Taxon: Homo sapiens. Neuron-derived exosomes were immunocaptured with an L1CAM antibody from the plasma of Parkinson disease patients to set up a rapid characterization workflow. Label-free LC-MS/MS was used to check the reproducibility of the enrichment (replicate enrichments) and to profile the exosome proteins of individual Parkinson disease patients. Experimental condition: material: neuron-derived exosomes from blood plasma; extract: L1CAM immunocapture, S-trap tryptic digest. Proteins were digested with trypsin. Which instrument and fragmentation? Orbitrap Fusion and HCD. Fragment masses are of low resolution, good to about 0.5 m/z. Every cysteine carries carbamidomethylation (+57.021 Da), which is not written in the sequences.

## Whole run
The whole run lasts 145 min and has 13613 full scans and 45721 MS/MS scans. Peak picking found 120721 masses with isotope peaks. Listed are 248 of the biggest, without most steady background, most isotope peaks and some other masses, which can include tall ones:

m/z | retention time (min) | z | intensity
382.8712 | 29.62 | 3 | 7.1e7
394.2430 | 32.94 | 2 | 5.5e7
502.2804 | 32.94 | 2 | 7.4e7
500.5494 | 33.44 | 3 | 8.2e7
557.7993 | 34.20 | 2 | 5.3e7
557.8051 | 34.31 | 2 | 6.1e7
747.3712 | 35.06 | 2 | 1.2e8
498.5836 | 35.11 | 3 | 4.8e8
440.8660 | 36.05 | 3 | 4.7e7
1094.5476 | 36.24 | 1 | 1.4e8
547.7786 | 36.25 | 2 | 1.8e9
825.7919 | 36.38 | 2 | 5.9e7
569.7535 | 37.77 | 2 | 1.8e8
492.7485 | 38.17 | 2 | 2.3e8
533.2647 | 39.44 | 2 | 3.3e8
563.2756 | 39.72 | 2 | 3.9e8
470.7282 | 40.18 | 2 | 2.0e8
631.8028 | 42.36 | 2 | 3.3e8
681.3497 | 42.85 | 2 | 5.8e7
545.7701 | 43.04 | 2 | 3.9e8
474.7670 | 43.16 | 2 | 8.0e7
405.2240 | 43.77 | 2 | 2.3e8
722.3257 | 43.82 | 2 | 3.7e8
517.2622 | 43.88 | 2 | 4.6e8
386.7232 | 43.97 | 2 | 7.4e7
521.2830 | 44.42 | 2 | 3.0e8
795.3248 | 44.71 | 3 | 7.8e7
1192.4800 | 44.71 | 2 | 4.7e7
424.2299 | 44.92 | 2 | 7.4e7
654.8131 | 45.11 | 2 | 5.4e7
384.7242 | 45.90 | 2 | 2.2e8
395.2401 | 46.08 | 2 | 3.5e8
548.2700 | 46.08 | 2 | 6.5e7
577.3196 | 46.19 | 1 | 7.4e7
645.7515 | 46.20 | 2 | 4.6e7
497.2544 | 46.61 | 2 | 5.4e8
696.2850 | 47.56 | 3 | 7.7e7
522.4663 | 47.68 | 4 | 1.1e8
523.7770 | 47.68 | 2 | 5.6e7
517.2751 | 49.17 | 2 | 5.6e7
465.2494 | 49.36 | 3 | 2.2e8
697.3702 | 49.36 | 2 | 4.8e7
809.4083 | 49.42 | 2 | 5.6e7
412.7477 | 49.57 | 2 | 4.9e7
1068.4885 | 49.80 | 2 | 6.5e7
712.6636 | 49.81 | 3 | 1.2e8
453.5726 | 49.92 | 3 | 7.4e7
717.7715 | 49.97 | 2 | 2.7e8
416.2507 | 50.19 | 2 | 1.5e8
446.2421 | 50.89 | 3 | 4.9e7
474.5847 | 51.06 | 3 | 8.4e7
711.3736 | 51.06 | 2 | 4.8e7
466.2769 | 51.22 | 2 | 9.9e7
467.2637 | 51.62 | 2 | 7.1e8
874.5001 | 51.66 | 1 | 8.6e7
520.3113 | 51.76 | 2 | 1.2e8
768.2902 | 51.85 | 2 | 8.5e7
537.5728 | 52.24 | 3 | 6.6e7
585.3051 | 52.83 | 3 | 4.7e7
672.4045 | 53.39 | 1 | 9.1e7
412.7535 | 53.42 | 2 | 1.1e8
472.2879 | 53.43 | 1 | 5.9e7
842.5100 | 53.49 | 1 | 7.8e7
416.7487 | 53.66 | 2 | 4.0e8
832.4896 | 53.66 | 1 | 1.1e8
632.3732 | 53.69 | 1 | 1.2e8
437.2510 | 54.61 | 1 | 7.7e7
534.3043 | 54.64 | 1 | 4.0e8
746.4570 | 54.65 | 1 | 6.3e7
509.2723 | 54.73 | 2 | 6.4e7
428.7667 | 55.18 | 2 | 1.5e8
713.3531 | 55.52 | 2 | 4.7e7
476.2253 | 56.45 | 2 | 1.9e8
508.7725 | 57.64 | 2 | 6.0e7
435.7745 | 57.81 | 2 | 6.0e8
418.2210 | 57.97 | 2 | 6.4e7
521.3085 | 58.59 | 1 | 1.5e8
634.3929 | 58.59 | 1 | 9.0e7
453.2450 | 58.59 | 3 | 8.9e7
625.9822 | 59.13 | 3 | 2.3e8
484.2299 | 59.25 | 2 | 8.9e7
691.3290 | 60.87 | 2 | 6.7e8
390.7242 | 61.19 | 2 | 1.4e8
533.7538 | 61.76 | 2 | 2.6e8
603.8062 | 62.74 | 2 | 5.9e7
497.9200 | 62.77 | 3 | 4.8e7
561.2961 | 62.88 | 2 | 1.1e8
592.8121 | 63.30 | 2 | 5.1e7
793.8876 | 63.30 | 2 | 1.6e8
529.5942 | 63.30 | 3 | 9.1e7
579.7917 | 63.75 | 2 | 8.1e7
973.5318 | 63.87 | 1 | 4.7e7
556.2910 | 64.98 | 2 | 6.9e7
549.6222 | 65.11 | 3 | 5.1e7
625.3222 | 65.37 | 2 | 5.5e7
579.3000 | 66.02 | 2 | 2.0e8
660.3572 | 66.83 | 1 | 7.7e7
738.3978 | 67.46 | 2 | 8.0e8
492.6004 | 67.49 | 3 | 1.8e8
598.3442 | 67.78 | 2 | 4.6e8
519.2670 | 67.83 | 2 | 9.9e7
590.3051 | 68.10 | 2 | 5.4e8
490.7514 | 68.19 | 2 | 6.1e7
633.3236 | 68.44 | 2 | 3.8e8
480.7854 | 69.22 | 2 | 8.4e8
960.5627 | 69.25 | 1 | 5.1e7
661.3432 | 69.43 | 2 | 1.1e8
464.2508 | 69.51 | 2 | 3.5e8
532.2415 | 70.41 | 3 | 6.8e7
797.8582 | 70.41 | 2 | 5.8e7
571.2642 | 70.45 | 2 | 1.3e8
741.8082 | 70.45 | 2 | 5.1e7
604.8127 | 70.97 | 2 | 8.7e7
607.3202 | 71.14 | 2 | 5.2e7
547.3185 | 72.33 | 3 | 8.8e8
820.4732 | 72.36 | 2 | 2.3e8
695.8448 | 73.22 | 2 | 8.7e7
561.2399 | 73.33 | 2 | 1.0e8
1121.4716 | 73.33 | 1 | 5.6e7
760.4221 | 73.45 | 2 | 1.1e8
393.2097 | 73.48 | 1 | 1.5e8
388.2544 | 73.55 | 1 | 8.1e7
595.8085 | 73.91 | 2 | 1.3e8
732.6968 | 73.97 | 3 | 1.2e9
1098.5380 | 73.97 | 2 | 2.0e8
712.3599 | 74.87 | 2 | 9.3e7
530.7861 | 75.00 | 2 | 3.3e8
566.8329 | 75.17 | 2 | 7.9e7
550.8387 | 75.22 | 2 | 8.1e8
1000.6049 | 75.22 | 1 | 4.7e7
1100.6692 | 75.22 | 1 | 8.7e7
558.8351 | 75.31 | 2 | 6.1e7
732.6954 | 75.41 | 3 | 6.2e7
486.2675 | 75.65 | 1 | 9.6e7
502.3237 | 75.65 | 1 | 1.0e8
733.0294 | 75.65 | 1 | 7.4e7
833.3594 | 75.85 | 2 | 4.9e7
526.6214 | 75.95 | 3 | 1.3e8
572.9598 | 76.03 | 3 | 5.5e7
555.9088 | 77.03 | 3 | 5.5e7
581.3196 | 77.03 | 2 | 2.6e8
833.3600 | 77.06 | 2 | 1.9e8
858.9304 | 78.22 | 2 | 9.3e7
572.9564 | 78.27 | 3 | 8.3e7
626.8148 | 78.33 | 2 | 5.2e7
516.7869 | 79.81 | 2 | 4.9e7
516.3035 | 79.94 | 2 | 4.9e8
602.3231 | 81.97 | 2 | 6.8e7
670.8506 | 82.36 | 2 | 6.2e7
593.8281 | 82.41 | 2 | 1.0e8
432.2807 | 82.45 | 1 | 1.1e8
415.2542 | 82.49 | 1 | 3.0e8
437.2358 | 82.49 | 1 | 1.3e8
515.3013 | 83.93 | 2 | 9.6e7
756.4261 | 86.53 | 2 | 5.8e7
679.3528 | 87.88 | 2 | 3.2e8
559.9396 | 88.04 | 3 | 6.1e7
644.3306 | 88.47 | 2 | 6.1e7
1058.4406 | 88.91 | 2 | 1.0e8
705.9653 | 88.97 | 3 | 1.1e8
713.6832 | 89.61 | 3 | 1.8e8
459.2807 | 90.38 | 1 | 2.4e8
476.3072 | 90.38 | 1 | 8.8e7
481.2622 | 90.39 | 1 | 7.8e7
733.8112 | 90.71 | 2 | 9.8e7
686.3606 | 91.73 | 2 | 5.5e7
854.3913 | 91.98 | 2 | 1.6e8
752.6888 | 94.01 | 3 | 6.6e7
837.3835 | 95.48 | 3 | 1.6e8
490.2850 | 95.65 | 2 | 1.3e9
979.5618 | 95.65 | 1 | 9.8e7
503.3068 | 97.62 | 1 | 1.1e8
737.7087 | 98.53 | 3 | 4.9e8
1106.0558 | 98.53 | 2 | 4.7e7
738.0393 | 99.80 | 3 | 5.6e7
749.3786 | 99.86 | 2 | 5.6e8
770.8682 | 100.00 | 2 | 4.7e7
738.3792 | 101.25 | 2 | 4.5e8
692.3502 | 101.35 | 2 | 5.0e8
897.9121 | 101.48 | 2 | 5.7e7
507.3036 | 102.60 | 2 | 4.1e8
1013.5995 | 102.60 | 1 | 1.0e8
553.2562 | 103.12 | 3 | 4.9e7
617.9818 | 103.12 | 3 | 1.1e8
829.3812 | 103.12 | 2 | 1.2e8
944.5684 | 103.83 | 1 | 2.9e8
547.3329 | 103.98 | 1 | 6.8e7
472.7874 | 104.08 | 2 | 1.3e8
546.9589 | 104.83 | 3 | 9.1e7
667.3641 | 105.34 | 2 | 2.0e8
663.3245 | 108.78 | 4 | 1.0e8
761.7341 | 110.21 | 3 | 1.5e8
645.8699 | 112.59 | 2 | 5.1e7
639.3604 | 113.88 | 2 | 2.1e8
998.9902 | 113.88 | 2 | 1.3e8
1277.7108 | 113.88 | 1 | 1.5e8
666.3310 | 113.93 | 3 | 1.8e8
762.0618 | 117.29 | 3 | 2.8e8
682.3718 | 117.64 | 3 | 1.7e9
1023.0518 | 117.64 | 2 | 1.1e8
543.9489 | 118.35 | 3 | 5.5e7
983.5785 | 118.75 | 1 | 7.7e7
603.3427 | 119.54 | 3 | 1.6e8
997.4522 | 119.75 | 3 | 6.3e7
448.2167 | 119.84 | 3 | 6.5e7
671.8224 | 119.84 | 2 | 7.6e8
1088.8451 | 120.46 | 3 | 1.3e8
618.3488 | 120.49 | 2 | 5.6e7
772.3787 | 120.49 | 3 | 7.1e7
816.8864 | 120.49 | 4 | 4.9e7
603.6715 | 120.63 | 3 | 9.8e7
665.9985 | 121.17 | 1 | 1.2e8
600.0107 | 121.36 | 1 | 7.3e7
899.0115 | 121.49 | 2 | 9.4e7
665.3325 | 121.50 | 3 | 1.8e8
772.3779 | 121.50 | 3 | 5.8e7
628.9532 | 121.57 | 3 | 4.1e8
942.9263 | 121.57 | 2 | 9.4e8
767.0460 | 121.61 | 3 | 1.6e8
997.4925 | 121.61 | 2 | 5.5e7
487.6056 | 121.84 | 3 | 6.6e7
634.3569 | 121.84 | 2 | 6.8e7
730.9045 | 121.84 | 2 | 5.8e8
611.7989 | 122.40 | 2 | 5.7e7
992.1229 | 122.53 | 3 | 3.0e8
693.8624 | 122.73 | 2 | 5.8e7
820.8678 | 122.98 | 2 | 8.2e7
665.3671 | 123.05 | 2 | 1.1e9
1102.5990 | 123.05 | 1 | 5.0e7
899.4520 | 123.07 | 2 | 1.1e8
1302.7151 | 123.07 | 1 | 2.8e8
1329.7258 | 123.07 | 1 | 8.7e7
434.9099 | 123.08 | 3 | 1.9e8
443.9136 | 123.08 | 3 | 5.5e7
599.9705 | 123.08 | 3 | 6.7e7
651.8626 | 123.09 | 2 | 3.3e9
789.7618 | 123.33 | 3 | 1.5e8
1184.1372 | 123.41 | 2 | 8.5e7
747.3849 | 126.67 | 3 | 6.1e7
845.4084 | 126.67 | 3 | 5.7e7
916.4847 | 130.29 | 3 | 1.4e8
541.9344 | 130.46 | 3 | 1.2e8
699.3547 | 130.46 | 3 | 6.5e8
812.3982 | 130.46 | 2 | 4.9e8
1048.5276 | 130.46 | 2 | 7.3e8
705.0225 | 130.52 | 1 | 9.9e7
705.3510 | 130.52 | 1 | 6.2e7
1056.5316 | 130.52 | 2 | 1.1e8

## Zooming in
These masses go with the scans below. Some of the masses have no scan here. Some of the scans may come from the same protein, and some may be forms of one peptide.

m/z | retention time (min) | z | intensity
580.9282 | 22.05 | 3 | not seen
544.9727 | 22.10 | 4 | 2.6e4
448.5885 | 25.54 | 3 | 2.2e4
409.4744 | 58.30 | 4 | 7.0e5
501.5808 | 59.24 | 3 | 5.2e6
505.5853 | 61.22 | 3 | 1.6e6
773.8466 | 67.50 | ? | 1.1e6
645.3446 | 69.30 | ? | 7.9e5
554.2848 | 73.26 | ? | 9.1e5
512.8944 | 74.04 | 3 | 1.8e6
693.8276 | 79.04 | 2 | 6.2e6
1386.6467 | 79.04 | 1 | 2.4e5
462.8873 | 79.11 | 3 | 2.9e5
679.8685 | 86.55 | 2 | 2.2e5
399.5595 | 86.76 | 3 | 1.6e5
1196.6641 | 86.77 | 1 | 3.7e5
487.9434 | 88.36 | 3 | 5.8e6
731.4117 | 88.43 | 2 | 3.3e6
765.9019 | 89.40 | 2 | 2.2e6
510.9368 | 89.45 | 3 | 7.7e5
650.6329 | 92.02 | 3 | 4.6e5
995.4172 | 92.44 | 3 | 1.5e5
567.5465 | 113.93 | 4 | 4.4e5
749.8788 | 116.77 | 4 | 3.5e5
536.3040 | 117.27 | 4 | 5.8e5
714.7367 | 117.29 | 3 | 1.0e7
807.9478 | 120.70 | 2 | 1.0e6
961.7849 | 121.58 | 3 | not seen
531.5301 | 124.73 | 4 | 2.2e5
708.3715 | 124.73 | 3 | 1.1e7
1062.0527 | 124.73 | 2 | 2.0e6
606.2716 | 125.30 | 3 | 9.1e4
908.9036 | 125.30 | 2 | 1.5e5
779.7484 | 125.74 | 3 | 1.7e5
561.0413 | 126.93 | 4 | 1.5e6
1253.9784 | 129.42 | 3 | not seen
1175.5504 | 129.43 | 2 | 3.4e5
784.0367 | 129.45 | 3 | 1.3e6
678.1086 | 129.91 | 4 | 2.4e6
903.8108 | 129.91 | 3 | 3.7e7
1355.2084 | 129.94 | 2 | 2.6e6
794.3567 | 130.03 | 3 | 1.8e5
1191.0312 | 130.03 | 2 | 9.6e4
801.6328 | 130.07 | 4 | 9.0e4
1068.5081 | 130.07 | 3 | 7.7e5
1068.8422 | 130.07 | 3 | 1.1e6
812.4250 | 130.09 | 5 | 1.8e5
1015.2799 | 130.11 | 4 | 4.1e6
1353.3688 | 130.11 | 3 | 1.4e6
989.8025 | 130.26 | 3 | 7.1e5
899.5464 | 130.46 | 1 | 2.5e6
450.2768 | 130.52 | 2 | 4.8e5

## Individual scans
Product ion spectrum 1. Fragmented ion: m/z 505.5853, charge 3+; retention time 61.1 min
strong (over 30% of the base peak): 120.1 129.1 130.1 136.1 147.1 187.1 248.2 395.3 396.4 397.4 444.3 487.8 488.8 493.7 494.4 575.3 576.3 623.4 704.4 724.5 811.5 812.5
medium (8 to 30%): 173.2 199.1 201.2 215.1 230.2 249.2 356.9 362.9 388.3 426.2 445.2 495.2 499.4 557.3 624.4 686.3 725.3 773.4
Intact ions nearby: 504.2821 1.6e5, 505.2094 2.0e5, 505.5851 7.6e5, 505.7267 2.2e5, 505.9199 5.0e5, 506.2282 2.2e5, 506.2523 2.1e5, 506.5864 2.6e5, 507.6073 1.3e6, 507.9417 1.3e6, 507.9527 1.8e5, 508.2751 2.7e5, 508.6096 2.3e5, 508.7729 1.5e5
Fragment annotation: 120.1 Imm-F | 129.1 y1-H2O | 147.1 y1 | 230.2 b2 | 248.2 y2 | 362.9 y6^2 | 395.3 y3 | 426.2 b4-H2O | 444.3 b4 | 445.2 b4 isotope | 494.4 y4 | 495.2 y4 isotope | 557.3 b5-H2O | 575.3 b5 | 576.3 b5 isotope | 623.4 y5 | 624.4 y5 isotope | 704.4 b6 | 724.5 y6 | 725.3 y6 isotope | 773.4 b7-H2O | 811.5 y7 | 812.5 y7 isotope
Rank 1: KTVDMESTEVFTK
Conf.: 99%
Source protein: Alpha-S2-casein (CSN1S2, P02663, Bos taurus), a common contaminant

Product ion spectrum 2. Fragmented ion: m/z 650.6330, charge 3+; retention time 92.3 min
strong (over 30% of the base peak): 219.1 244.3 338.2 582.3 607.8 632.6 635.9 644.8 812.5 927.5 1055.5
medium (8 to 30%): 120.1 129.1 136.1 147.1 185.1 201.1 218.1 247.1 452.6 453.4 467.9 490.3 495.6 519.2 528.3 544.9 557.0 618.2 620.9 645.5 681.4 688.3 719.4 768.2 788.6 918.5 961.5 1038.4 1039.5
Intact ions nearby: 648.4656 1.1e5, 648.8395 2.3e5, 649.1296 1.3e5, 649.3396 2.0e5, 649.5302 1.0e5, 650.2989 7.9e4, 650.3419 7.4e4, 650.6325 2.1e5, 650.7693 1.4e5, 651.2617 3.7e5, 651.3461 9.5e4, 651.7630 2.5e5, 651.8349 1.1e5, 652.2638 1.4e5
Fragment annotation: -
Rank 1: unidentified

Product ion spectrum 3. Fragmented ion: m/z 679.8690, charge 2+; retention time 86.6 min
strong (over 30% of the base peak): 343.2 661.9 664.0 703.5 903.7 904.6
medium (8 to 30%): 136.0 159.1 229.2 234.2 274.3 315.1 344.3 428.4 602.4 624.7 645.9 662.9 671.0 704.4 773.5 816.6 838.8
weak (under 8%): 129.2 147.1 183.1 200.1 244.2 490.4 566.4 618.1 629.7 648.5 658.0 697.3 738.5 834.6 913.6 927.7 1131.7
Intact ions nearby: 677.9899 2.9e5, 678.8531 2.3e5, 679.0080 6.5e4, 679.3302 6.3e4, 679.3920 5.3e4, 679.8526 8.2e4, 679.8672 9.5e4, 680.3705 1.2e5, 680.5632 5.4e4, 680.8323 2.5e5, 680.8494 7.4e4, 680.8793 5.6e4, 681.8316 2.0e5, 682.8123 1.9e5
Fragment annotation: 229.2 b2 | 274.3 y2 | 343.2 b3 | 428.4 a4 | 602.4 y5 | 671.0 p-H2O^2 | 703.5 y6 | 704.4 y6 isotope | 816.6 y7 | 903.7 y8 | 904.6 y8 isotope
Rank 1: IDNISLTVNDVR
Conf.: 99%
Source protein: Multimerin-1 (MMRN1, Q13201)

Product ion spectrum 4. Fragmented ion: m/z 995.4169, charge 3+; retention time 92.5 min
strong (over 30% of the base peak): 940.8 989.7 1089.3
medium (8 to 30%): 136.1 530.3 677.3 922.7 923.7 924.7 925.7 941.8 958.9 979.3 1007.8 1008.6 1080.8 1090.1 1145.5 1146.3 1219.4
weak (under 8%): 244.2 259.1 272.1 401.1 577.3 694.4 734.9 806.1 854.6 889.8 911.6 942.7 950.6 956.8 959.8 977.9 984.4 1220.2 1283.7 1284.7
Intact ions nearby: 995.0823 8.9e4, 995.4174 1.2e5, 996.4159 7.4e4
Fragment annotation: 136.1 Imm-Y | 272.1 b2-NH3 | 401.1 b3-NH3 | 530.3 b4-NH3 | 677.3 b5-NH3 | 694.4 b5 | 806.1 y13^2 | 950.6 y15^2 | 979.3 y16^2 | 1007.8 y17^2 | 1089.3 y18^2 | 1145.5 y19^2 | 1219.4 y20^2 | 1283.7 y21^2
Rank 1: QCEEFIYGGCEGNQNRFESLEECK selected as M+1
Conf.: 85%
Source protein: Tissue factor pathway inhibitor (TFPI, P10646)

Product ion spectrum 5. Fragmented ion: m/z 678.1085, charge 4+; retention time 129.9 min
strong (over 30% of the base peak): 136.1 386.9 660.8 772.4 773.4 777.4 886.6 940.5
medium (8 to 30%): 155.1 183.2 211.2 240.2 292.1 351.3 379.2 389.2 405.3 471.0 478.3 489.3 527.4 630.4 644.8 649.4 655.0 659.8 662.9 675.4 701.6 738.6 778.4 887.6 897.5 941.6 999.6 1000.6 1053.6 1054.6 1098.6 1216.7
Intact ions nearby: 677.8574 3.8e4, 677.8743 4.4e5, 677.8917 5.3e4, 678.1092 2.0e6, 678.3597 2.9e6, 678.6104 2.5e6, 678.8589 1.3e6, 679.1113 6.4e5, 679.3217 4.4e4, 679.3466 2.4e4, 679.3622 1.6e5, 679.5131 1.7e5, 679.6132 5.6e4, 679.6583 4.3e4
Fragment annotation: 136.1 Imm-Y | 386.9 y6^2 | 471.0 b7^2 | 489.3 y4 | 527.4 b8^2 | 649.4 b5 | 655.0 y11^2 | 675.4 y5 | 701.6 b11^2 | 738.6 y13-H2O^2 | 772.4 y6 | 773.4 y6 isotope | 777.4 b6 | 778.4 b6 isotope | 886.6 y7 | 887.6 y7 isotope | 940.5 b7 | 941.6 b7 isotope | 999.6 y8 | 1000.6 y8 isotope | 1053.6 b8 | 1054.6 b8 isotope | 1098.6 y9 | 1216.7 b9
Rank 1: FPQYLQYLYQGPIVLNPWDQVK
Conf.: 99%
Source protein: Alpha-S2-casein (CSN1S2, P02663, Bos taurus), a common contaminant

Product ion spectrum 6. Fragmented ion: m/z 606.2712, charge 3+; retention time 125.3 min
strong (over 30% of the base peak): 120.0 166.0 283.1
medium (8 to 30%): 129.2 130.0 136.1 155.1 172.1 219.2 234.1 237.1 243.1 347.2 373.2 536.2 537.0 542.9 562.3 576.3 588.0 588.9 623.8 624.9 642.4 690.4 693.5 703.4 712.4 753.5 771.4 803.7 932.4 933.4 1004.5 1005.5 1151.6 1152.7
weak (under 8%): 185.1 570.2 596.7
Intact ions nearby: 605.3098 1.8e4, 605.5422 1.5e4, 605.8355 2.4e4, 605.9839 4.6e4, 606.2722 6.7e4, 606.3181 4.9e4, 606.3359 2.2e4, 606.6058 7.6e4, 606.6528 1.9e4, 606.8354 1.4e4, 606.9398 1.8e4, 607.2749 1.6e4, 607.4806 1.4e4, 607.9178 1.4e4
Fragment annotation: 120.0 Imm-F | 129.2 b2 | 136.1 Imm-Y | 166.0 y1 | 219.2 y2-H2O | 237.1 y2 | 373.2 b4 | 576.3 b10^2 | 596.7 y10-H2O^2 | 624.9 b11^2 | 771.4 y13-H2O^2 | 1004.5 b9 | 1005.5 b9 isotope | 1151.6 b10 | 1152.7 b10 isotope
Rank 1: AGEDPHSFYFPGQFAF
Conf.: 99%
Source protein: Retinoic acid receptor responder protein 2 (RARRES2, Q99969)

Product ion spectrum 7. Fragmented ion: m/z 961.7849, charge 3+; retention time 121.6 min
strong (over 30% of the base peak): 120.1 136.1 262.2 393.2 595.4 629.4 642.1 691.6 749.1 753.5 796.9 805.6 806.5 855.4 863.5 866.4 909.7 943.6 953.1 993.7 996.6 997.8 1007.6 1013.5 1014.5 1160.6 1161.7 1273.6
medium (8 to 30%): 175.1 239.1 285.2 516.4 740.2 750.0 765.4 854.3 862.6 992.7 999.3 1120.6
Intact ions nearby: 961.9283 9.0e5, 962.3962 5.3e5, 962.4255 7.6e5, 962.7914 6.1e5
Fragment annotation: 120.1 Imm-F | 175.1 y1 | 262.2 y2 | 285.2 b2 | 765.4 y7 | 854.3 b16-NH3^2 | 862.6 b16^2 | 866.4 y8 | 992.7 b9-H2O | 1013.5 y9 | 1014.5 y9 isotope | 1160.6 y10 | 1161.7 y10 isotope | 1273.6 y11
Rank 1: QRPPDLDTSSN(+0.98)AVDLLFFTDESGDSR
Conf.: 35%
Alternatives: QRPPDLDTSSNAVDLLFFTDESGDSR selected as M+1 (30%); Q(+0.98)RPPDLDTSSNAVDLLFFTDESGDSR (5%)
Source protein: Complement C1r subcomponent (C1R, P00736), if the peptide is right

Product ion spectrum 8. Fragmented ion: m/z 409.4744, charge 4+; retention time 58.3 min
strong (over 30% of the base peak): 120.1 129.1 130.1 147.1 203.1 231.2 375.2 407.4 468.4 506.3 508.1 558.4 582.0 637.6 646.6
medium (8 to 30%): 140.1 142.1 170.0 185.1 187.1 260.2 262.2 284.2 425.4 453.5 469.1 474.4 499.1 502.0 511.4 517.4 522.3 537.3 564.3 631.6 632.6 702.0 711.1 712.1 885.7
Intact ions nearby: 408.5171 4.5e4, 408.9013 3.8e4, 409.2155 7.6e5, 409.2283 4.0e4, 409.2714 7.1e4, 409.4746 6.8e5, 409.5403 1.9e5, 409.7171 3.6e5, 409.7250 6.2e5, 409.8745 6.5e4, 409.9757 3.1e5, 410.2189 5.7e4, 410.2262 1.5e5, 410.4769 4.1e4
Fragment annotation: 120.1 Imm-F | 129.1 y1-H2O | 147.1 y1 | 187.1 a2 | 260.2 y2 | 407.4 y3 | 453.5 y7^2 | 474.4 y11^3 | 508.1 y12^3 | 517.4 y8^2 | 522.3 y4 | 582.0 y9^2 | 646.6 y10^2 | 702.0 y11-H2O^2 | 711.1 y11^2
Rank 1: LTEEEKNRLN(+0.98)FLK
Conf.: 90%
Alternatives: LTEEEKN(+0.98)RLNFLK (10%)
Source protein: Alpha-S2-casein (CSN1S2, P02663, Bos taurus), a common contaminant

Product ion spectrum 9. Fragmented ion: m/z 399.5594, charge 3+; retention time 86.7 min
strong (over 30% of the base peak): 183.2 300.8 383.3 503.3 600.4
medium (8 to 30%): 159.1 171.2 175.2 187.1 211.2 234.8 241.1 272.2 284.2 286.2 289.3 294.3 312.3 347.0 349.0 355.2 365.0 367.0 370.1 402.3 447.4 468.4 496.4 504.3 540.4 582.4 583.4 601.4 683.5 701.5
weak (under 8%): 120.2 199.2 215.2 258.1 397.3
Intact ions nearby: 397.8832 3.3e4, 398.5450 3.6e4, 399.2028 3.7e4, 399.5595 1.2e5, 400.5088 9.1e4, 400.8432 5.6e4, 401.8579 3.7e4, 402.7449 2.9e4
Fragment annotation: 159.1 a2 | 175.2 y1 | 187.1 b2 | 258.1 a3 | 272.2 y2-NH3 | 286.2 b3 | 289.3 y2 | 300.8 y5^2 | 355.2 a4 | 383.3 b4 | 402.3 y3 | 496.4 b5 | 503.3 y4 | 504.3 y4 isotope | 582.4 y5-H2O | 600.4 y5 | 601.4 y5 isotope | 683.5 y6-H2O | 701.5 y6
Rank 1: N(+0.98)AVPITPTLNR
Conf.: 98%
Source protein: Alpha-S2-casein (CSN1S2, P02663, Bos taurus), a common contaminant

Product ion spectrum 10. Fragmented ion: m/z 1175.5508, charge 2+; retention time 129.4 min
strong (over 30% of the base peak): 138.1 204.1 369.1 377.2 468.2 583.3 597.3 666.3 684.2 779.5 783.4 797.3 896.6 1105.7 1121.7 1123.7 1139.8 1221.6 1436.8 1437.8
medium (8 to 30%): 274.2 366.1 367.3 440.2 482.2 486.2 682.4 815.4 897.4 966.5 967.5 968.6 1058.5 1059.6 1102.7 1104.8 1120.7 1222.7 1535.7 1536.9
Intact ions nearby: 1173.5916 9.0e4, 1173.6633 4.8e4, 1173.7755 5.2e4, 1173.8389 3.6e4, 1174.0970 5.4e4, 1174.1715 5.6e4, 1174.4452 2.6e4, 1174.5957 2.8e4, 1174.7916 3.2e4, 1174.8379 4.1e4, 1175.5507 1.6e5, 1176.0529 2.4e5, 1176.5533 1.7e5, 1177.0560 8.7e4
Fragment annotation: 204.1 y2 | 367.3 y3 | 369.1 b3-H2O | 468.2 b4-H2O | 482.2 y4 | 486.2 b4 | 583.3 y5 | 597.3 b5-H2O | 682.4 y6 | 783.4 y7 | 815.4 b7 | 1058.5 y9 | 1221.6 y10 | 1222.7 y10 isotope | 1436.8 y12 | 1437.8 y12 isotope | 1535.7 y13 | 1536.9 y13 isotope
Rank 1: EPCVESLVSQYFQTVTDYGK
Conf.: 99%
Source protein: Apolipoprotein A-II (APOA2, P02652)

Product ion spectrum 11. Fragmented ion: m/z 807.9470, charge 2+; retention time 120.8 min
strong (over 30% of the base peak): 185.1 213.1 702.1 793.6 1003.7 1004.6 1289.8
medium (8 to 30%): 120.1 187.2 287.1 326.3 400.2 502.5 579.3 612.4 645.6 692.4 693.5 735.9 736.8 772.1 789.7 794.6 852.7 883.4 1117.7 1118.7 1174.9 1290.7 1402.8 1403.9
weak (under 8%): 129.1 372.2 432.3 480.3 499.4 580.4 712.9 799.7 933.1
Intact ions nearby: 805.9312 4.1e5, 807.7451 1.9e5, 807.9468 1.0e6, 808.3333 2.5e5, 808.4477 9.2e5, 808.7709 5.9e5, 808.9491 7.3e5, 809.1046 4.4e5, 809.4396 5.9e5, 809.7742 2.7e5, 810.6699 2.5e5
Fragment annotation: 120.1 Imm-F | 185.1 a2 | 213.1 b2 | 287.1 y2-NH3 | 326.3 b3 | 432.3 y3 | 480.3 b5-H2O | 502.5 y8^2 | 579.3 y4 | 580.4 y4 isotope | 612.4 b6 | 645.6 y11^2 | 692.4 y5 | 702.1 y12^2 | 793.6 y6 | 794.6 y6 isotope | 1003.7 y8 | 1004.6 y8 isotope | 1117.7 y9 | 1118.7 y9 isotope | 1174.9 y10 | 1289.8 y11 | 1290.7 y11 isotope | 1402.8 y12 | 1403.9 y12 isotope
Rank 1: LVIN(+0.98)GNPITIFQER
Conf.: 85%
Source protein: Glyceraldehyde-3-phosphate dehydrogenase (GAPDH, P04406)

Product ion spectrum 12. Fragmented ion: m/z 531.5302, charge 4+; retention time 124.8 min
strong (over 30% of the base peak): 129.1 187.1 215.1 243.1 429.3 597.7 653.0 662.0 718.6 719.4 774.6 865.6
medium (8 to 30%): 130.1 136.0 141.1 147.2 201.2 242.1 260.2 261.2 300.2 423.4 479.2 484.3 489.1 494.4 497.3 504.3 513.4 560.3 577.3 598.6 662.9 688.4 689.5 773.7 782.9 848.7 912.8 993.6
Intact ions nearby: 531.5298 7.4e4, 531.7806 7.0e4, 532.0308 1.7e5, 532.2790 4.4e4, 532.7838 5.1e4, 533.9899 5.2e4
Fragment annotation: 136.0 Imm-Y | 147.2 y1 | 187.1 b2 | 242.1 y2-H2O | 260.2 y2 | 300.2 b3 | 423.4 y3 | 429.3 b4 | 494.4 y4 | 497.3 y8^2 | 560.3 b5 | 597.7 y10^2 | 653.0 y11-H2O^2 | 662.0 y11^2 | 688.4 b6 | 718.6 y12^2 | 773.7 y13-H2O^2 | 782.9 y13^2 | 865.6 y7 | 912.8 y15^2 | 993.6 y8
Rank 1: ADLEMQIESLKEELAYLK
Conf.: 99%
Source protein: Keratin, type I cytoskeletal 14 (KRT14, P02533) (or a close relative), a common contaminant

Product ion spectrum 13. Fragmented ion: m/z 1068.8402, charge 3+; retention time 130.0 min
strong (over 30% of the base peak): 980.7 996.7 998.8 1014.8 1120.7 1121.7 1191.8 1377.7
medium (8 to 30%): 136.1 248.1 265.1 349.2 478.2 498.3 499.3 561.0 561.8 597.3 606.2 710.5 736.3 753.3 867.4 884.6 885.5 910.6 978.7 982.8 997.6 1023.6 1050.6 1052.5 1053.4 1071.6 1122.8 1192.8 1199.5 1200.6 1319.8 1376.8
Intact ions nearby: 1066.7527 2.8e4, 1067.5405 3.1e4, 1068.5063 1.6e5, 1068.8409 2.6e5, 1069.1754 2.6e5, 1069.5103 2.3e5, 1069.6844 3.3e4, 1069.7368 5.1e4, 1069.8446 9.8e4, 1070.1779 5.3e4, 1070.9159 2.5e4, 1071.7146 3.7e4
Fragment annotation: 136.1 Imm-Y | 248.1 y2 | 265.1 a2 | 478.2 b4 | 498.3 y4 | 499.3 y4 isotope | 561.0 y10^2 | 597.3 y5 | 606.2 b5 | 710.5 y6 | 736.3 b6-NH3 | 753.3 b6 | 867.4 b7-NH3 | 910.6 y8 | 1023.6 y9 | 1052.5 b8-H2O | 1053.4 b8-NH3 | 1120.7 y10 | 1121.7 y10 isotope | 1191.8 y11 | 1192.8 y11 isotope | 1199.5 b9 | 1319.8 y12 | 1376.8 y13
Rank 1: EYANQFMWEYSTNYGQAPLSLLVSYTK selected as M+1
Conf.: 90%
Source protein: Vitamin D-binding protein (GC, P02774)

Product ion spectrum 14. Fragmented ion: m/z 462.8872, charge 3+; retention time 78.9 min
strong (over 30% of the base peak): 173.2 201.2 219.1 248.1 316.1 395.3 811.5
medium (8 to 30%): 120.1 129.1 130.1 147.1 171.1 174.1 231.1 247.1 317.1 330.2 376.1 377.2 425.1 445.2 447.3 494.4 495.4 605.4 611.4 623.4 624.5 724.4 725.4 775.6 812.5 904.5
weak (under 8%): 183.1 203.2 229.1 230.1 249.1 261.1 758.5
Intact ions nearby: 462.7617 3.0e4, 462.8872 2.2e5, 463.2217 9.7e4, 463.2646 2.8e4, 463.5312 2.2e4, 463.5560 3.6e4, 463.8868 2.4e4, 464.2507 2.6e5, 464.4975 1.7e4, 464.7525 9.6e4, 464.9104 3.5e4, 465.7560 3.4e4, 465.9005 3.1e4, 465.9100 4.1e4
Against scan 1, this peptide measures about 128.09 Da lighter. Recurring here: that scan's y1, y2, y3, y4, y5, y6 and y7. Shifted by that mass: that scan's b4 to 316.1 (b3 here), b5 to 447.3 (b4 here).
Fragment annotation: 120.1 Imm-F | 129.1 y1-H2O | 130.1 y1-NH3 | 147.1 y1 | 173.2 a2 | 183.1 b2-H2O | 201.2 b2 | 231.1 y2-NH3 | 248.1 y2 | 316.1 b3 | 395.3 y3 | 447.3 b4 | 494.4 y4 | 495.4 y4 isotope | 605.4 y5-H2O | 623.4 y5 | 624.5 y5 isotope | 724.4 y6 | 725.4 y6 isotope | 811.5 y7 | 812.5 y7 isotope
Rank 1: TVDMESTEVFTK
Conf.: 99%
Source protein: Alpha-S2-casein (CSN1S2, P02663, Bos taurus), a common contaminant

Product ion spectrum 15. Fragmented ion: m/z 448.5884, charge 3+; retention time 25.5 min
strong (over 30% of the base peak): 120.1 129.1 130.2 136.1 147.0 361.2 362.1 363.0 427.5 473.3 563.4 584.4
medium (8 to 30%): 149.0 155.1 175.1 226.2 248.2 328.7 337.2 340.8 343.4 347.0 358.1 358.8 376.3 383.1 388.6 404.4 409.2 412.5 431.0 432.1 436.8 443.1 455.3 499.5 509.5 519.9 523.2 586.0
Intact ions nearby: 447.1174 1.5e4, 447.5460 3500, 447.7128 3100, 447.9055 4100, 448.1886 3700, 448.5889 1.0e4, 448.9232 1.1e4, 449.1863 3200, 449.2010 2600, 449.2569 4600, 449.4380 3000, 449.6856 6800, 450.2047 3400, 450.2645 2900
Fragment annotation: 129.1 y1-H2O | 147.0 y1 | 248.2 y2 | 347.0 b3 | 358.1 y6^2 or y3-H2O | 376.3 y3 | 455.3 y4-H2O | 473.3 y4 | 499.5 y8^2 | 563.4 y9^2
Rank 1: AM(+15.99)KPWIQPKTK
Conf.: 99%
Source protein: Alpha-S2-casein (CSN1S2, P02663, Bos taurus), a common contaminant

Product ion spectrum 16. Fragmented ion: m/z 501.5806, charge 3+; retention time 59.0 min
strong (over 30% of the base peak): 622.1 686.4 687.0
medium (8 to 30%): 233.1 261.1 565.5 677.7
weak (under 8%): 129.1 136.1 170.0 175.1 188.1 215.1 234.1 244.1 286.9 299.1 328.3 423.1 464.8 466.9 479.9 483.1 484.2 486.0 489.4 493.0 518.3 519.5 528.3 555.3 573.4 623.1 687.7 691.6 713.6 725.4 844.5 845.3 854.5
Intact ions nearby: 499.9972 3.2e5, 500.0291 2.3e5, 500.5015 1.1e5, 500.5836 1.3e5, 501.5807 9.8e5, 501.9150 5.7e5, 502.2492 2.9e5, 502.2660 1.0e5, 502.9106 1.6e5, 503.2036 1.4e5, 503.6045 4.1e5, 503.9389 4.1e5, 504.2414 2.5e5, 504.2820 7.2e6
Fragment annotation: -
Rank 1: not identified

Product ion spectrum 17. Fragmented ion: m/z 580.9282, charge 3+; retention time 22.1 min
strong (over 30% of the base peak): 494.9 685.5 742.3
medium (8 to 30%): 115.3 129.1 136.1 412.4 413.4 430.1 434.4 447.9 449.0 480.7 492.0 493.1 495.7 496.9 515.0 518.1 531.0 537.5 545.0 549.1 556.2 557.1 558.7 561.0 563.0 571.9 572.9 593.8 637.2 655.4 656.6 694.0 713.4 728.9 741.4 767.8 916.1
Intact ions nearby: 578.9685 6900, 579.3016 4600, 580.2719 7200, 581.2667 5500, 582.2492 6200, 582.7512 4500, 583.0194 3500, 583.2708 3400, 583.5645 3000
Fragment annotation: 136.1 Imm-Y | 413.4 b9^2 | 492.0 y4 | 494.9 b5 | 495.7 b5 isotope | 637.2 y5-H2O | 655.4 y5 | 742.3 y6 | 916.1 y8
Rank 1: GRHGSGSGQ(+0.98)SSSYGPYR
Conf.: 55%
Alternatives: GR(+0.98)HGSGSGQSSSYGPYR (10%)
Source protein: Hornerin (HRNR, Q86YZ3), a common contaminant, if the peptide is right

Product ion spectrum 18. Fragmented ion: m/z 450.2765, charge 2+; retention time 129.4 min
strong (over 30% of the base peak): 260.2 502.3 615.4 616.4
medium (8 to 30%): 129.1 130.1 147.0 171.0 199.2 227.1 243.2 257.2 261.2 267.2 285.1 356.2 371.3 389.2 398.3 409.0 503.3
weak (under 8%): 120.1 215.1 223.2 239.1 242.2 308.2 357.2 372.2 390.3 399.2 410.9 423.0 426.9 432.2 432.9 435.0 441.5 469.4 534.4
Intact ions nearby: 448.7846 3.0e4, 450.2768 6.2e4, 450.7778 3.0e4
Fragment annotation: 129.1 y1-H2O | 147.0 y1 | 257.2 a2 or y2-H2O | 267.2 b2-H2O | 285.1 b2 | 308.2 y6^2 | 371.3 y4-H2O | 389.2 y4 | 390.3 y4 isotope | 398.3 b3 | 399.2 b3 isotope | 502.3 y5 | 503.3 y5 isotope | 615.4 y6 | 616.4 y6 isotope
Rank 1: QRIIGGQK
Conf.: 90%
Source protein: Complement C1r subcomponent (C1R, P00736)

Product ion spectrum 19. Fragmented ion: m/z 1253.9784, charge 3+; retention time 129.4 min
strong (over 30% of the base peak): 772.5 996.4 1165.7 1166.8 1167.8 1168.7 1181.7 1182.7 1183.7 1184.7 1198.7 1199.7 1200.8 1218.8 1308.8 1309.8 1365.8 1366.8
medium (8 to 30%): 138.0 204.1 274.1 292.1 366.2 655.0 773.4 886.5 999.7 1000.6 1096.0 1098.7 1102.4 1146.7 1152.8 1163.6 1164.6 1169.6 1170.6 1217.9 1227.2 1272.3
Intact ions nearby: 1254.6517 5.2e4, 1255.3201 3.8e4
Compared with scan 5, the neutral mass is about 1050.51 Da heavier. Shared peaks include that scan's y6, y7, y8, y9 and y11^2. Moved by the same mass, divided by the ion's charge: scan 5's b7^2 to 996.4 (b15^2 here).
Fragment annotation: 655.0 y11^2 | 772.5 y6 | 773.4 y6 isotope | 886.5 y7 | 996.4 b15^2 | 999.7 y8 | 1098.7 y9 | 1170.6 a9 | 1198.7 b9 | 1217.9 b19-H2O^2 | 1308.8 y11 | 1309.8 y11 isotope | 1365.8 y12 | 1366.8 y12 isotope
Rank 1: EINQFYQKFPQYLQYLYQGPIVLNPWDQVK
Conf.: 90%
Source protein: Alpha-S2-casein (CSN1S2, P02663, Bos taurus), a common contaminant

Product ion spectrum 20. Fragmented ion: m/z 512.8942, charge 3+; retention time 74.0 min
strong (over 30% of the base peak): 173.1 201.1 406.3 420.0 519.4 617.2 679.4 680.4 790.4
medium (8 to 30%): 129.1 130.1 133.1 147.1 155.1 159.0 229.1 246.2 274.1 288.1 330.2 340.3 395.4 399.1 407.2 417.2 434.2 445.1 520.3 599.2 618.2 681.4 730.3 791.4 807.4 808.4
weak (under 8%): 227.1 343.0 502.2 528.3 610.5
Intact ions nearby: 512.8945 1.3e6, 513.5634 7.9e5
Fragment annotation: 129.1 y1-H2O | 147.1 y1 | 173.1 a2 | 201.1 b2 | 229.1 y2-NH3 | 246.2 y2 | 330.2 b3 | 340.3 y5^2 | 406.3 y3 | 407.2 y3 isotope | 417.2 a4 | 445.1 b4 | 502.2 b5 | 519.4 y4 | 520.3 y4 isotope | 599.2 b6-H2O | 617.2 b6 | 618.2 b6 isotope | 679.4 y5 | 680.4 y5 isotope | 730.3 b7 | 807.4 y6 | 808.4 y6 isotope
Rank 1: AEEDGDLQCLCVK
Conf.: 99%
Source protein: Platelet factor 4 (PF4, P02776) (or a close relative)

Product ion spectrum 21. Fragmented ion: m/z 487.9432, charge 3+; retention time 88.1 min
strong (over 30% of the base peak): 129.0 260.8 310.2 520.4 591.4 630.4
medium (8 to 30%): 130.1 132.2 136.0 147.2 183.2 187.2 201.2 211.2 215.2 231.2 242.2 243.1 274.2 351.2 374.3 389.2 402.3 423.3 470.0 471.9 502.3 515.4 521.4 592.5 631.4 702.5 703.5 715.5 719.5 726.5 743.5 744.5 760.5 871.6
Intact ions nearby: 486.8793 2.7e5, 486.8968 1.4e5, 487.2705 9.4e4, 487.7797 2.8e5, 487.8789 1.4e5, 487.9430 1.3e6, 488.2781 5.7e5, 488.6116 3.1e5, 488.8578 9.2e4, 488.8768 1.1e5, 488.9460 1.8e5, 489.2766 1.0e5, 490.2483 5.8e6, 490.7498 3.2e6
Fragment annotation: 136.0 Imm-Y | 147.2 y1 | 242.2 b2 | 260.8 y4^2 | 310.2 y2 | 374.3 a3 | 402.3 b3 | 423.3 y3 | 471.9 b8^2 | 502.3 y4-H2O | 515.4 b4 | 520.4 y4 | 521.4 y4 isotope | 591.4 y5 | 592.5 y5 isotope | 630.4 b5 | 631.4 b5 isotope | 702.5 y6-NH3 | 703.5 y6-NH3 isotope | 719.5 y6 | 726.5 b6-NH3 | 743.5 b6 | 744.5 b6 isotope | 871.6 b7
Rank 1: KICLDLQAPLYK
Conf.: 99%
Source protein: Platelet factor 4 (PF4, P02776)

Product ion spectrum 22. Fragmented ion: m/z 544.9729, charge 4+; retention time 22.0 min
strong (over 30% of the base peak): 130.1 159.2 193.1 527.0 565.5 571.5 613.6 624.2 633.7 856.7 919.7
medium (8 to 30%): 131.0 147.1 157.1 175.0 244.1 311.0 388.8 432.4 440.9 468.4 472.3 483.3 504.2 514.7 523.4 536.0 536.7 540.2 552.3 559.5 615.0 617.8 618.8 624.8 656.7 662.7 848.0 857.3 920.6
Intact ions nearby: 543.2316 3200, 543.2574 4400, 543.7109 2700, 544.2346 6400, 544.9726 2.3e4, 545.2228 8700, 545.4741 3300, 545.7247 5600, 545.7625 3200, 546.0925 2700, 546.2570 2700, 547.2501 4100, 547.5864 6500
Fragment annotation: 159.2 Imm-W | 175.0 y2-H2O | 193.1 y2 | 483.3 b6 | 552.3 b18^3 | 571.5 b19^3 | 613.6 y19^3 | 633.7 b20^3 | 662.7 b21^3 | 848.0 y17^2 | 856.7 b19^2 | 919.7 y19^2
Rank 1: HGSGSGHSSSYGQHGSGSGWSSS
Conf.: 80%
Source protein: Hornerin (HRNR, Q86YZ3), a common contaminant, if the peptide is right

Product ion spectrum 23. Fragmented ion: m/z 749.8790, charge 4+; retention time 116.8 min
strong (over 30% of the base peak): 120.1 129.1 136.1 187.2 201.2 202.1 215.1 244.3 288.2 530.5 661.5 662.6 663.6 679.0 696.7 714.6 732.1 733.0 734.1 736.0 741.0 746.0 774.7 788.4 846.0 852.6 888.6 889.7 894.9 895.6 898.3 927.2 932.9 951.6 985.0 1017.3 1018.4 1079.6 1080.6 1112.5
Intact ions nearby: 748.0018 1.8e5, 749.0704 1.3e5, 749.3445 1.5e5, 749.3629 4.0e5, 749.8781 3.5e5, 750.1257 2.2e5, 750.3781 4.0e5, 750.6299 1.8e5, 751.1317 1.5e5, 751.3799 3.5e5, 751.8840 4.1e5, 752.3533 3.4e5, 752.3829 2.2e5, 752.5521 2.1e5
Fragment annotation: 120.1 Imm-F | 136.1 Imm-Y | 202.1 b2 | 288.2 y2 | 530.5 y4 | 661.5 y5 | 714.6 y12^2 | 774.7 y6 | 888.6 y7 | 894.9 y22^3
Rank 1: NSLFEYQKNNKDSHSLTTNIMEILR selected as M+1
Conf.: 70%
Source protein: Fibrinogen alpha chain (FGA, P02671), if the peptide is right

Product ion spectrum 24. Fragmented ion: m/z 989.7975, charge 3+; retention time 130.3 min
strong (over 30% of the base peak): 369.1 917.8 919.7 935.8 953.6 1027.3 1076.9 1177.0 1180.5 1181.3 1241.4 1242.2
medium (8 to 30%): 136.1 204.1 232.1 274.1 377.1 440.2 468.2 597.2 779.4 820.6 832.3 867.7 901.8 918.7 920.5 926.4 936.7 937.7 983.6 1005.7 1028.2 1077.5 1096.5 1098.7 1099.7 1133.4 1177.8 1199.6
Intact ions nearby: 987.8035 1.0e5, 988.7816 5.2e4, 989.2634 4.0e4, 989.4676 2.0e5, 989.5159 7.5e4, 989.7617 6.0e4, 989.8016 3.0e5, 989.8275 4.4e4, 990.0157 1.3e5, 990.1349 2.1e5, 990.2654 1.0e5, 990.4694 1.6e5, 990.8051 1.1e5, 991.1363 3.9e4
Fragment annotation: 136.1 Imm-Y | 204.1 y3^2 | 369.1 b3-H2O | 468.2 b4-H2O | 597.2 b5-H2O | 820.6 y7 | 919.7 y15^2 | 926.4 b16-H2O^2 | 935.8 b16^2 | 1027.3 y17^2 | 1076.9 y18^2 | 1098.7 y9 | 1133.4 y19^2 | 1177.0 y20^2 | 1199.6 y10 | 1241.4 y21^2
Rank 1: EPCVESLVSQYFQ(+0.98)TVTDYGKDLMEK
Conf.: 35%
Alternatives: EPCVESLVSQ(+0.98)YFQTVTDYGKDLMEK (30%); EPCVESLVSQYFQTVTDYGKDLMEK selected as M+1 (25%)
Source protein: Apolipoprotein A-II (APOA2, P02652)

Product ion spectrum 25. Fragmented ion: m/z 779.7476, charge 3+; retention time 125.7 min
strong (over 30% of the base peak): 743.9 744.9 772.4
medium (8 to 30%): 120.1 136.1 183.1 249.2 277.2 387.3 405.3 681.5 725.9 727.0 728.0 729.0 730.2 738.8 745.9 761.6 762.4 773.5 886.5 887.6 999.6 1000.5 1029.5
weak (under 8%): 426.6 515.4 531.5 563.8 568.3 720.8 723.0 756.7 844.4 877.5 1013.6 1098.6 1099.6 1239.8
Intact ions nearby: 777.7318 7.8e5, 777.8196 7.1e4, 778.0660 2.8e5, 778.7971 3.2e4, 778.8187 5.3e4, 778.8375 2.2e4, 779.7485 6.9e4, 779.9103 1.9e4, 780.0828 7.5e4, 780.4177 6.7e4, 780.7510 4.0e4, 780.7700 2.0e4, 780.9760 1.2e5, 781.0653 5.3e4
Compared with scan 5, the neutral mass is about 372.18 Da lighter. Shared peaks include scan 5's y6, y7, y8 and y9. Moved by the same mass: scan 5's b5 to 277.2 (b2 here), b6 to 405.3 (b3 here), b7 to 568.3 (b4 here), b8 to 681.5 (b5 here), b9 to 844.4 (b6 here).
Fragment annotation: 136.1 Imm-Y | 249.2 a2 | 277.2 b2 | 405.3 b3 | 515.4 b8^2 | 563.8 b9^2 | 568.3 b4 | 681.5 b5 | 772.4 y6 | 773.5 y6 isotope | 844.4 b6 | 886.5 y7 | 887.6 y7 isotope | 999.6 y8 | 1029.5 b8 | 1098.6 y9 | 1239.8 b10
Rank 1: YLQYLYQGPIVLNPWDQVK
Conf.: 99%
Source protein: Alpha-S2-casein (CSN1S2, P02663, Bos taurus), a common contaminant

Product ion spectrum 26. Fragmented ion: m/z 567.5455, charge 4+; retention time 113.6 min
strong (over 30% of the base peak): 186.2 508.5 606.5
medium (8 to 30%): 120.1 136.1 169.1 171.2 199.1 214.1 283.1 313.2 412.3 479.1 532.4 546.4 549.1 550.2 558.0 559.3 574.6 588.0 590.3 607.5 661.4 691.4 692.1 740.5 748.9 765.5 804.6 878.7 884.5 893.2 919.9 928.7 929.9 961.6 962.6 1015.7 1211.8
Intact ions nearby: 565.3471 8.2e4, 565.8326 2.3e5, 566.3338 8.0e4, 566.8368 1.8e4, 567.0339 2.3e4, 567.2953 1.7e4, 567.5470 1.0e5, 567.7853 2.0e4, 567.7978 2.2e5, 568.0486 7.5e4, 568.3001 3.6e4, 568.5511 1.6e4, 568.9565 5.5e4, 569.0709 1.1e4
Fragment annotation: 120.1 Imm-F | 186.2 a2 | 214.1 b2 | 313.2 b3 | 412.3 b4 | 508.5 y8^2 | 558.0 y9^2 | 606.5 y10^2 | 691.4 y12^2 | 748.9 y13^2 | 765.5 y6 | 878.7 y7 | 893.2 y15^2 | 928.7 y16^2 | 1211.8 y10
Rank 1: NVVVACENGLPVHLDQSIFR
Conf.: 99%
Source protein: Angiogenin (ANG, P03950)

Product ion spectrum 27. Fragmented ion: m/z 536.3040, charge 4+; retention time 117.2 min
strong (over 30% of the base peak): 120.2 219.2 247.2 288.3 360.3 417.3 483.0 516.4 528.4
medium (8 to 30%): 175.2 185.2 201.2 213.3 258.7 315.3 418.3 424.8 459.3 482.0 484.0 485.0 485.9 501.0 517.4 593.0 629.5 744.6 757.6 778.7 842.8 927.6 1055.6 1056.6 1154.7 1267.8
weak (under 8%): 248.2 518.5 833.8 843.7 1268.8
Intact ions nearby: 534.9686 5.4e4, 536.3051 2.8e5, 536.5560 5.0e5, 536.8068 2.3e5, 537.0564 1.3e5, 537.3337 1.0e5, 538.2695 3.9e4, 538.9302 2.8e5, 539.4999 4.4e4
Fragment annotation: 120.2 Imm-F | 175.2 y1 | 219.2 a2 | 247.2 b2 | 258.7 y4^2 | 288.3 y2 | 315.3 y5^2 | 360.3 b3 | 417.3 y3 | 418.3 y3 isotope | 459.3 b4 | 485.0 b8-H2O^2 | 516.4 y4 | 517.4 y4 isotope | 593.0 b10^2 | 629.5 y5 | 744.6 y6 | 757.6 b13^2 | 778.7 y13^2 | 833.8 y14-H2O^2 | 842.8 y14^2
Rank 1: FVLVQENRPTLTDIVELR
Conf.: 98%
Source protein: Multimerin-1 (MMRN1, Q13201)

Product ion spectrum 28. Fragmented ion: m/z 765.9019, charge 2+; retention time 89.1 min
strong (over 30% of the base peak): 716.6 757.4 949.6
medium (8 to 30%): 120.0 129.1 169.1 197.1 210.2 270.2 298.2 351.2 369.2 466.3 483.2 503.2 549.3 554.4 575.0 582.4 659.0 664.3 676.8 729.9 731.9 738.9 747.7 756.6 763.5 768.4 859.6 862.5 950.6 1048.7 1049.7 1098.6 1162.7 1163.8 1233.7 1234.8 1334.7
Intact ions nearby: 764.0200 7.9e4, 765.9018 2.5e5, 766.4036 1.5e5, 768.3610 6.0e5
Fragment annotation: 169.1 a2 | 197.1 b2 | 270.2 a3 | 298.2 b3 | 351.2 b4-H2O | 369.2 b4 | 466.3 b5-NH3 | 483.2 b5 | 549.3 y4 | 554.4 a6 | 582.4 b6 | 664.3 y5 | 716.6 y13^2 | 763.5 y6 | 768.4 b8 | 862.5 y7 | 949.6 y8 | 950.6 y8 isotope | 1048.7 y9 | 1049.7 y9 isotope | 1162.7 y10 | 1163.8 y10 isotope | 1233.7 y11 | 1234.8 y11 isotope | 1334.7 y12
Rank 1: VPTANVSVVDLTCR
Conf.: 99%
Source protein: Glyceraldehyde-3-phosphate dehydrogenase (GAPDH, P04406)

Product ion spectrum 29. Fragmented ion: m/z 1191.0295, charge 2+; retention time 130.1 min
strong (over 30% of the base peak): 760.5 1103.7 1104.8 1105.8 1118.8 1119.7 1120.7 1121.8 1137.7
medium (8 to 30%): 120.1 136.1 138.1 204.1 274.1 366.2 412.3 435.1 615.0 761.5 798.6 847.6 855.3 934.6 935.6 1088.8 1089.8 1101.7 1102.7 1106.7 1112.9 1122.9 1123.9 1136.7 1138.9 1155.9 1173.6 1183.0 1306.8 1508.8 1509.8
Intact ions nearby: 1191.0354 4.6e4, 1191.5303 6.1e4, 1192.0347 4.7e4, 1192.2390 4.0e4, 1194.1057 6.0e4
Fragment annotation: 120.1 Imm-F | 136.1 Imm-Y | 435.1 b4-H2O | 760.5 y7 | 761.5 y7 isotope | 847.6 y8 | 855.3 b7-H2O | 934.6 y9 | 935.6 y9 isotope | 1102.7 y10-H2O | 1103.7 y10-NH3 | 1104.8 y10-NH3 isotope | 1120.7 y10 | 1306.8 y11 | 1508.8 y13 | 1509.8 y13 isotope
Rank 1: SDSYFSWSDWWSSPGFAIQK
Conf.: 90%
Source protein: Lipoprotein lipase (LPL, P06858)

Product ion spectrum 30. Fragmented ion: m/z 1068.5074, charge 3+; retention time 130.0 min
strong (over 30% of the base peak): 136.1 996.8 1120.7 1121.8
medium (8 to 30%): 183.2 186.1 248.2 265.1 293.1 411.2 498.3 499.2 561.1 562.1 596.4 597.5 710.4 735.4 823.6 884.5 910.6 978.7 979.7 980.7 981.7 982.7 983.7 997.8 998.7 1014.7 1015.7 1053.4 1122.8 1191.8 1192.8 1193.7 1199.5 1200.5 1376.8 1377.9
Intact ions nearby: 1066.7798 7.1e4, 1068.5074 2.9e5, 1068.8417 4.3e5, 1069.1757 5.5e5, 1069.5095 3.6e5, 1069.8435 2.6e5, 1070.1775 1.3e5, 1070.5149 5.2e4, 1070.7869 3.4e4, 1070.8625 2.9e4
Fragment annotation: 136.1 Imm-Y | 248.2 y2 | 265.1 a2 | 293.1 b2 | 411.2 y3 | 498.3 y4 | 499.2 y4 isotope | 561.1 y10^2 | 596.4 y11^2 | 597.5 y5 | 710.4 y6 | 735.4 b6-H2O | 823.6 y7 | 884.5 b7 | 910.6 y8 | 1053.4 b8-NH3 | 1120.7 y10 | 1121.8 y10 isotope | 1191.8 y11 | 1192.8 y11 isotope | 1199.5 b9 | 1200.5 b9 isotope | 1376.8 y13 | 1377.9 y13 isotope
Rank 1: EYANQFMWEYSTNYGQAPLSLLVSYTK
Conf.: 99%
Source protein: Vitamin D-binding protein (GC, P02774)

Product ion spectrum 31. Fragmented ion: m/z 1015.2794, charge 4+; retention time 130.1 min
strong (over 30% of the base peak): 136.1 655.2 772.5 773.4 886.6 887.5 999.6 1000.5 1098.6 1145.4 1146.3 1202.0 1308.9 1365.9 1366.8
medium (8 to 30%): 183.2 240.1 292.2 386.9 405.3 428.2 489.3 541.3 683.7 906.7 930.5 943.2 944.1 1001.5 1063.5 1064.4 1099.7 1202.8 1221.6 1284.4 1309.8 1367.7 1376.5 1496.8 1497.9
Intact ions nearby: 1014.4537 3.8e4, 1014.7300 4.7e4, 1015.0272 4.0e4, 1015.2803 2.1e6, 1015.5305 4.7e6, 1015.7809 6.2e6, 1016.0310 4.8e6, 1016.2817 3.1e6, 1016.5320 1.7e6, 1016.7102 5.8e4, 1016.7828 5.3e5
Compared with scan 19, the neutral mass is about 298.18 Da heavier. The peaks in common include scan 19's y6, y7, y8, y9, y11, y11^2 and y12. Moved by the same mass, divided by the ion's charge: scan 19's b9 to 1496.8 (b12 here), b15^2 to 1145.4 (b18^2 here).
Fragment annotation: 136.1 Imm-Y | 386.9 y6^2 | 428.2 b4 | 489.3 y4 | 541.3 b5 | 655.2 y11^2 | 683.7 y12^2 | 772.5 y6 | 773.4 y6 isotope | 886.6 y7 | 887.5 y7 isotope | 930.5 b8 | 943.2 b15^2 | 999.6 y8 | 1000.5 y8 isotope | 1063.5 b17^2 | 1098.6 y9 | 1099.7 y9 isotope | 1145.4 b18^2 | 1202.0 b19^2 | 1221.6 b10 | 1308.9 y11 | 1309.8 y11 isotope | 1365.9 y12 | 1366.8 y12 isotope | 1496.8 b12 | 1497.9 b12 isotope
Rank 1: ALNEINQFYQKFPQYLQYLYQGPIVLNPWDQVK
Conf.: 99%
Source protein: Alpha-S2-casein (CSN1S2, P02663, Bos taurus), a common contaminant

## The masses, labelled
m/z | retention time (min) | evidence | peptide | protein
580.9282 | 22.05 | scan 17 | GRHGSGSGQ(+0.98)SSSYGPYR (uncertain) | HRNR, a contaminant, if the peptide is right
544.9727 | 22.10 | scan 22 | HGSGSGHSSSYGQHGSGSGWSSS (uncertain) | HRNR, a contaminant, if the peptide is right
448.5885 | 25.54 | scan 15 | AM(+15.99)KPWIQPKTK | CSN1S2 of Bos taurus, a contaminant
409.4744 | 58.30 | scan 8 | LTEEEKNRLN(+0.98)FLK (site uncertain) | CSN1S2 of Bos taurus, a contaminant
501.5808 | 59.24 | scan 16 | not assigned | -
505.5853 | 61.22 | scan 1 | KTVDMESTEVFTK | CSN1S2 of Bos taurus, a contaminant
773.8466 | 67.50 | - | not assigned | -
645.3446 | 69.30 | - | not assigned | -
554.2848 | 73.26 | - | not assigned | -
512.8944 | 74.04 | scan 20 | AEEDGDLQCLCVK | PF4 (or a close relative)
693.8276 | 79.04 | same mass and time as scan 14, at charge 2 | TVDMESTEVFTK | CSN1S2 of Bos taurus, a contaminant
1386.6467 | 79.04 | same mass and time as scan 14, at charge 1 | TVDMESTEVFTK | CSN1S2 of Bos taurus, a contaminant
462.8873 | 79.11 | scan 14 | TVDMESTEVFTK | CSN1S2 of Bos taurus, a contaminant
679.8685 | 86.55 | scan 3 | IDNISLTVNDVR | MMRN1
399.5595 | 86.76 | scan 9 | N(+0.98)AVPITPTLNR | CSN1S2 of Bos taurus, a contaminant
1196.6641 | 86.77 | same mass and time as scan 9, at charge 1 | N(+0.98)AVPITPTLNR | CSN1S2 of Bos taurus, a contaminant
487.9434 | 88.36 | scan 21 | KICLDLQAPLYK | PF4
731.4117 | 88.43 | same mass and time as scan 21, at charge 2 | KICLDLQAPLYK | PF4
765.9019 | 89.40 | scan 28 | VPTANVSVVDLTCR | GAPDH
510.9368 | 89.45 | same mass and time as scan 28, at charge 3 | VPTANVSVVDLTCR | GAPDH
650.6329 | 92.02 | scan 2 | not assigned | -
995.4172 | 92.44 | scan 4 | QCEEFIYGGCEGNQNRFESLEECK selected as M+1 | TFPI
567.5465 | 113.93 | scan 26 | NVVVACENGLPVHLDQSIFR | ANG
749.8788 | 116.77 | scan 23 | NSLFEYQKNNKDSHSLTTNIMEILR selected as M+1 (uncertain) | FGA, if the peptide is right
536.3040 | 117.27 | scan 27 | FVLVQENRPTLTDIVELR | MMRN1
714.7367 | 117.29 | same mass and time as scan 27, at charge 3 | FVLVQENRPTLTDIVELR | MMRN1
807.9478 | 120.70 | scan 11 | LVIN(+0.98)GNPITIFQER | GAPDH
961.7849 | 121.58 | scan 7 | QRPPDLDTSSN(+0.98)AVDLLFFTDESGDSR (only a guess) | C1R, if the peptide is right
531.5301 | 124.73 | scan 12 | ADLEMQIESLKEELAYLK | KRT14 (or a close relative), a contaminant
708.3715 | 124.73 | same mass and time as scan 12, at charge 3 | ADLEMQIESLKEELAYLK | KRT14 (or a close relative), a contaminant
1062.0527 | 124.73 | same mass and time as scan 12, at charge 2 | ADLEMQIESLKEELAYLK | KRT14 (or a close relative), a contaminant
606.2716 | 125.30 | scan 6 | AGEDPHSFYFPGQFAF | RARRES2
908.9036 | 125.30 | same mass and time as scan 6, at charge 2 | AGEDPHSFYFPGQFAF | RARRES2
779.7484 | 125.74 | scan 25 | YLQYLYQGPIVLNPWDQVK | CSN1S2 of Bos taurus, a contaminant
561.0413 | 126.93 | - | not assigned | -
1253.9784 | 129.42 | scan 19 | EINQFYQKFPQYLQYLYQGPIVLNPWDQVK | CSN1S2 of Bos taurus, a contaminant
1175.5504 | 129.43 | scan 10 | EPCVESLVSQYFQTVTDYGK | APOA2
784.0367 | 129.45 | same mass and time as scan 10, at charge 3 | EPCVESLVSQYFQTVTDYGK | APOA2
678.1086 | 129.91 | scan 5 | FPQYLQYLYQGPIVLNPWDQVK | CSN1S2 of Bos taurus, a contaminant
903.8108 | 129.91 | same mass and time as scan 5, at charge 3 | FPQYLQYLYQGPIVLNPWDQVK | CSN1S2 of Bos taurus, a contaminant
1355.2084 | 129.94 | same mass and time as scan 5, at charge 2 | FPQYLQYLYQGPIVLNPWDQVK | CSN1S2 of Bos taurus, a contaminant
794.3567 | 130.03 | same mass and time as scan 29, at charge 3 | SDSYFSWSDWWSSPGFAIQK | LPL
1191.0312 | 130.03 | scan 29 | SDSYFSWSDWWSSPGFAIQK | LPL
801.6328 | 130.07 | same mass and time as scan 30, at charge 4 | EYANQFMWEYSTNYGQAPLSLLVSYTK | GC
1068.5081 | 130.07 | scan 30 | EYANQFMWEYSTNYGQAPLSLLVSYTK | GC
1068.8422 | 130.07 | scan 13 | EYANQFMWEYSTNYGQAPLSLLVSYTK selected as M+1 | GC
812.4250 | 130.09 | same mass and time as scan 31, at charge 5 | ALNEINQFYQKFPQYLQYLYQGPIVLNPWDQVK | CSN1S2 of Bos taurus, a contaminant
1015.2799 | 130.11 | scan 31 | ALNEINQFYQKFPQYLQYLYQGPIVLNPWDQVK | CSN1S2 of Bos taurus, a contaminant
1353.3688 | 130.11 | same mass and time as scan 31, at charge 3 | ALNEINQFYQKFPQYLQYLYQGPIVLNPWDQVK | CSN1S2 of Bos taurus, a contaminant
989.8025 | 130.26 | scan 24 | EPCVESLVSQYFQ(+0.98)TVTDYGKDLMEK (modification uncertain) | APOA2
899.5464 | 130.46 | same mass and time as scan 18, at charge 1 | QRIIGGQK | C1R
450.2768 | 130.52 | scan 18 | QRIIGGQK | C1R

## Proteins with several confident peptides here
- Scans 1, 5, 8, 9, 14, 15, 19, 25 and 31: 9 peptides of Alpha-S2-casein (CSN1S2, P02663, Bos taurus), a common contaminant. These scans cover residues 96-128, 130-140, 152-164, 168-180 and 204-214 of its 222 residues.
- Scans 3 and 27: 2 peptides of Multimerin-1 (MMRN1, Q13201). These scans cover residues 342-353 and 443-460 of its 1228 residues.
- Scans 10 and 24: 2 peptides of Apolipoprotein A-II (APOA2, P02652). These scans cover residues 27-51 of its 100 residues.
- Scans 11 and 28: 2 peptides of Glyceraldehyde-3-phosphate dehydrogenase (GAPDH, P04406). These scans cover residues 67-80 and 235-248 of its 335 residues.
- Scans 20 and 21: 2 peptides of Platelet factor 4 (PF4, P02776). These scans cover residues 33-45 and 81-92 of its 101 residues. 1 of the peptides could also come from a close relative.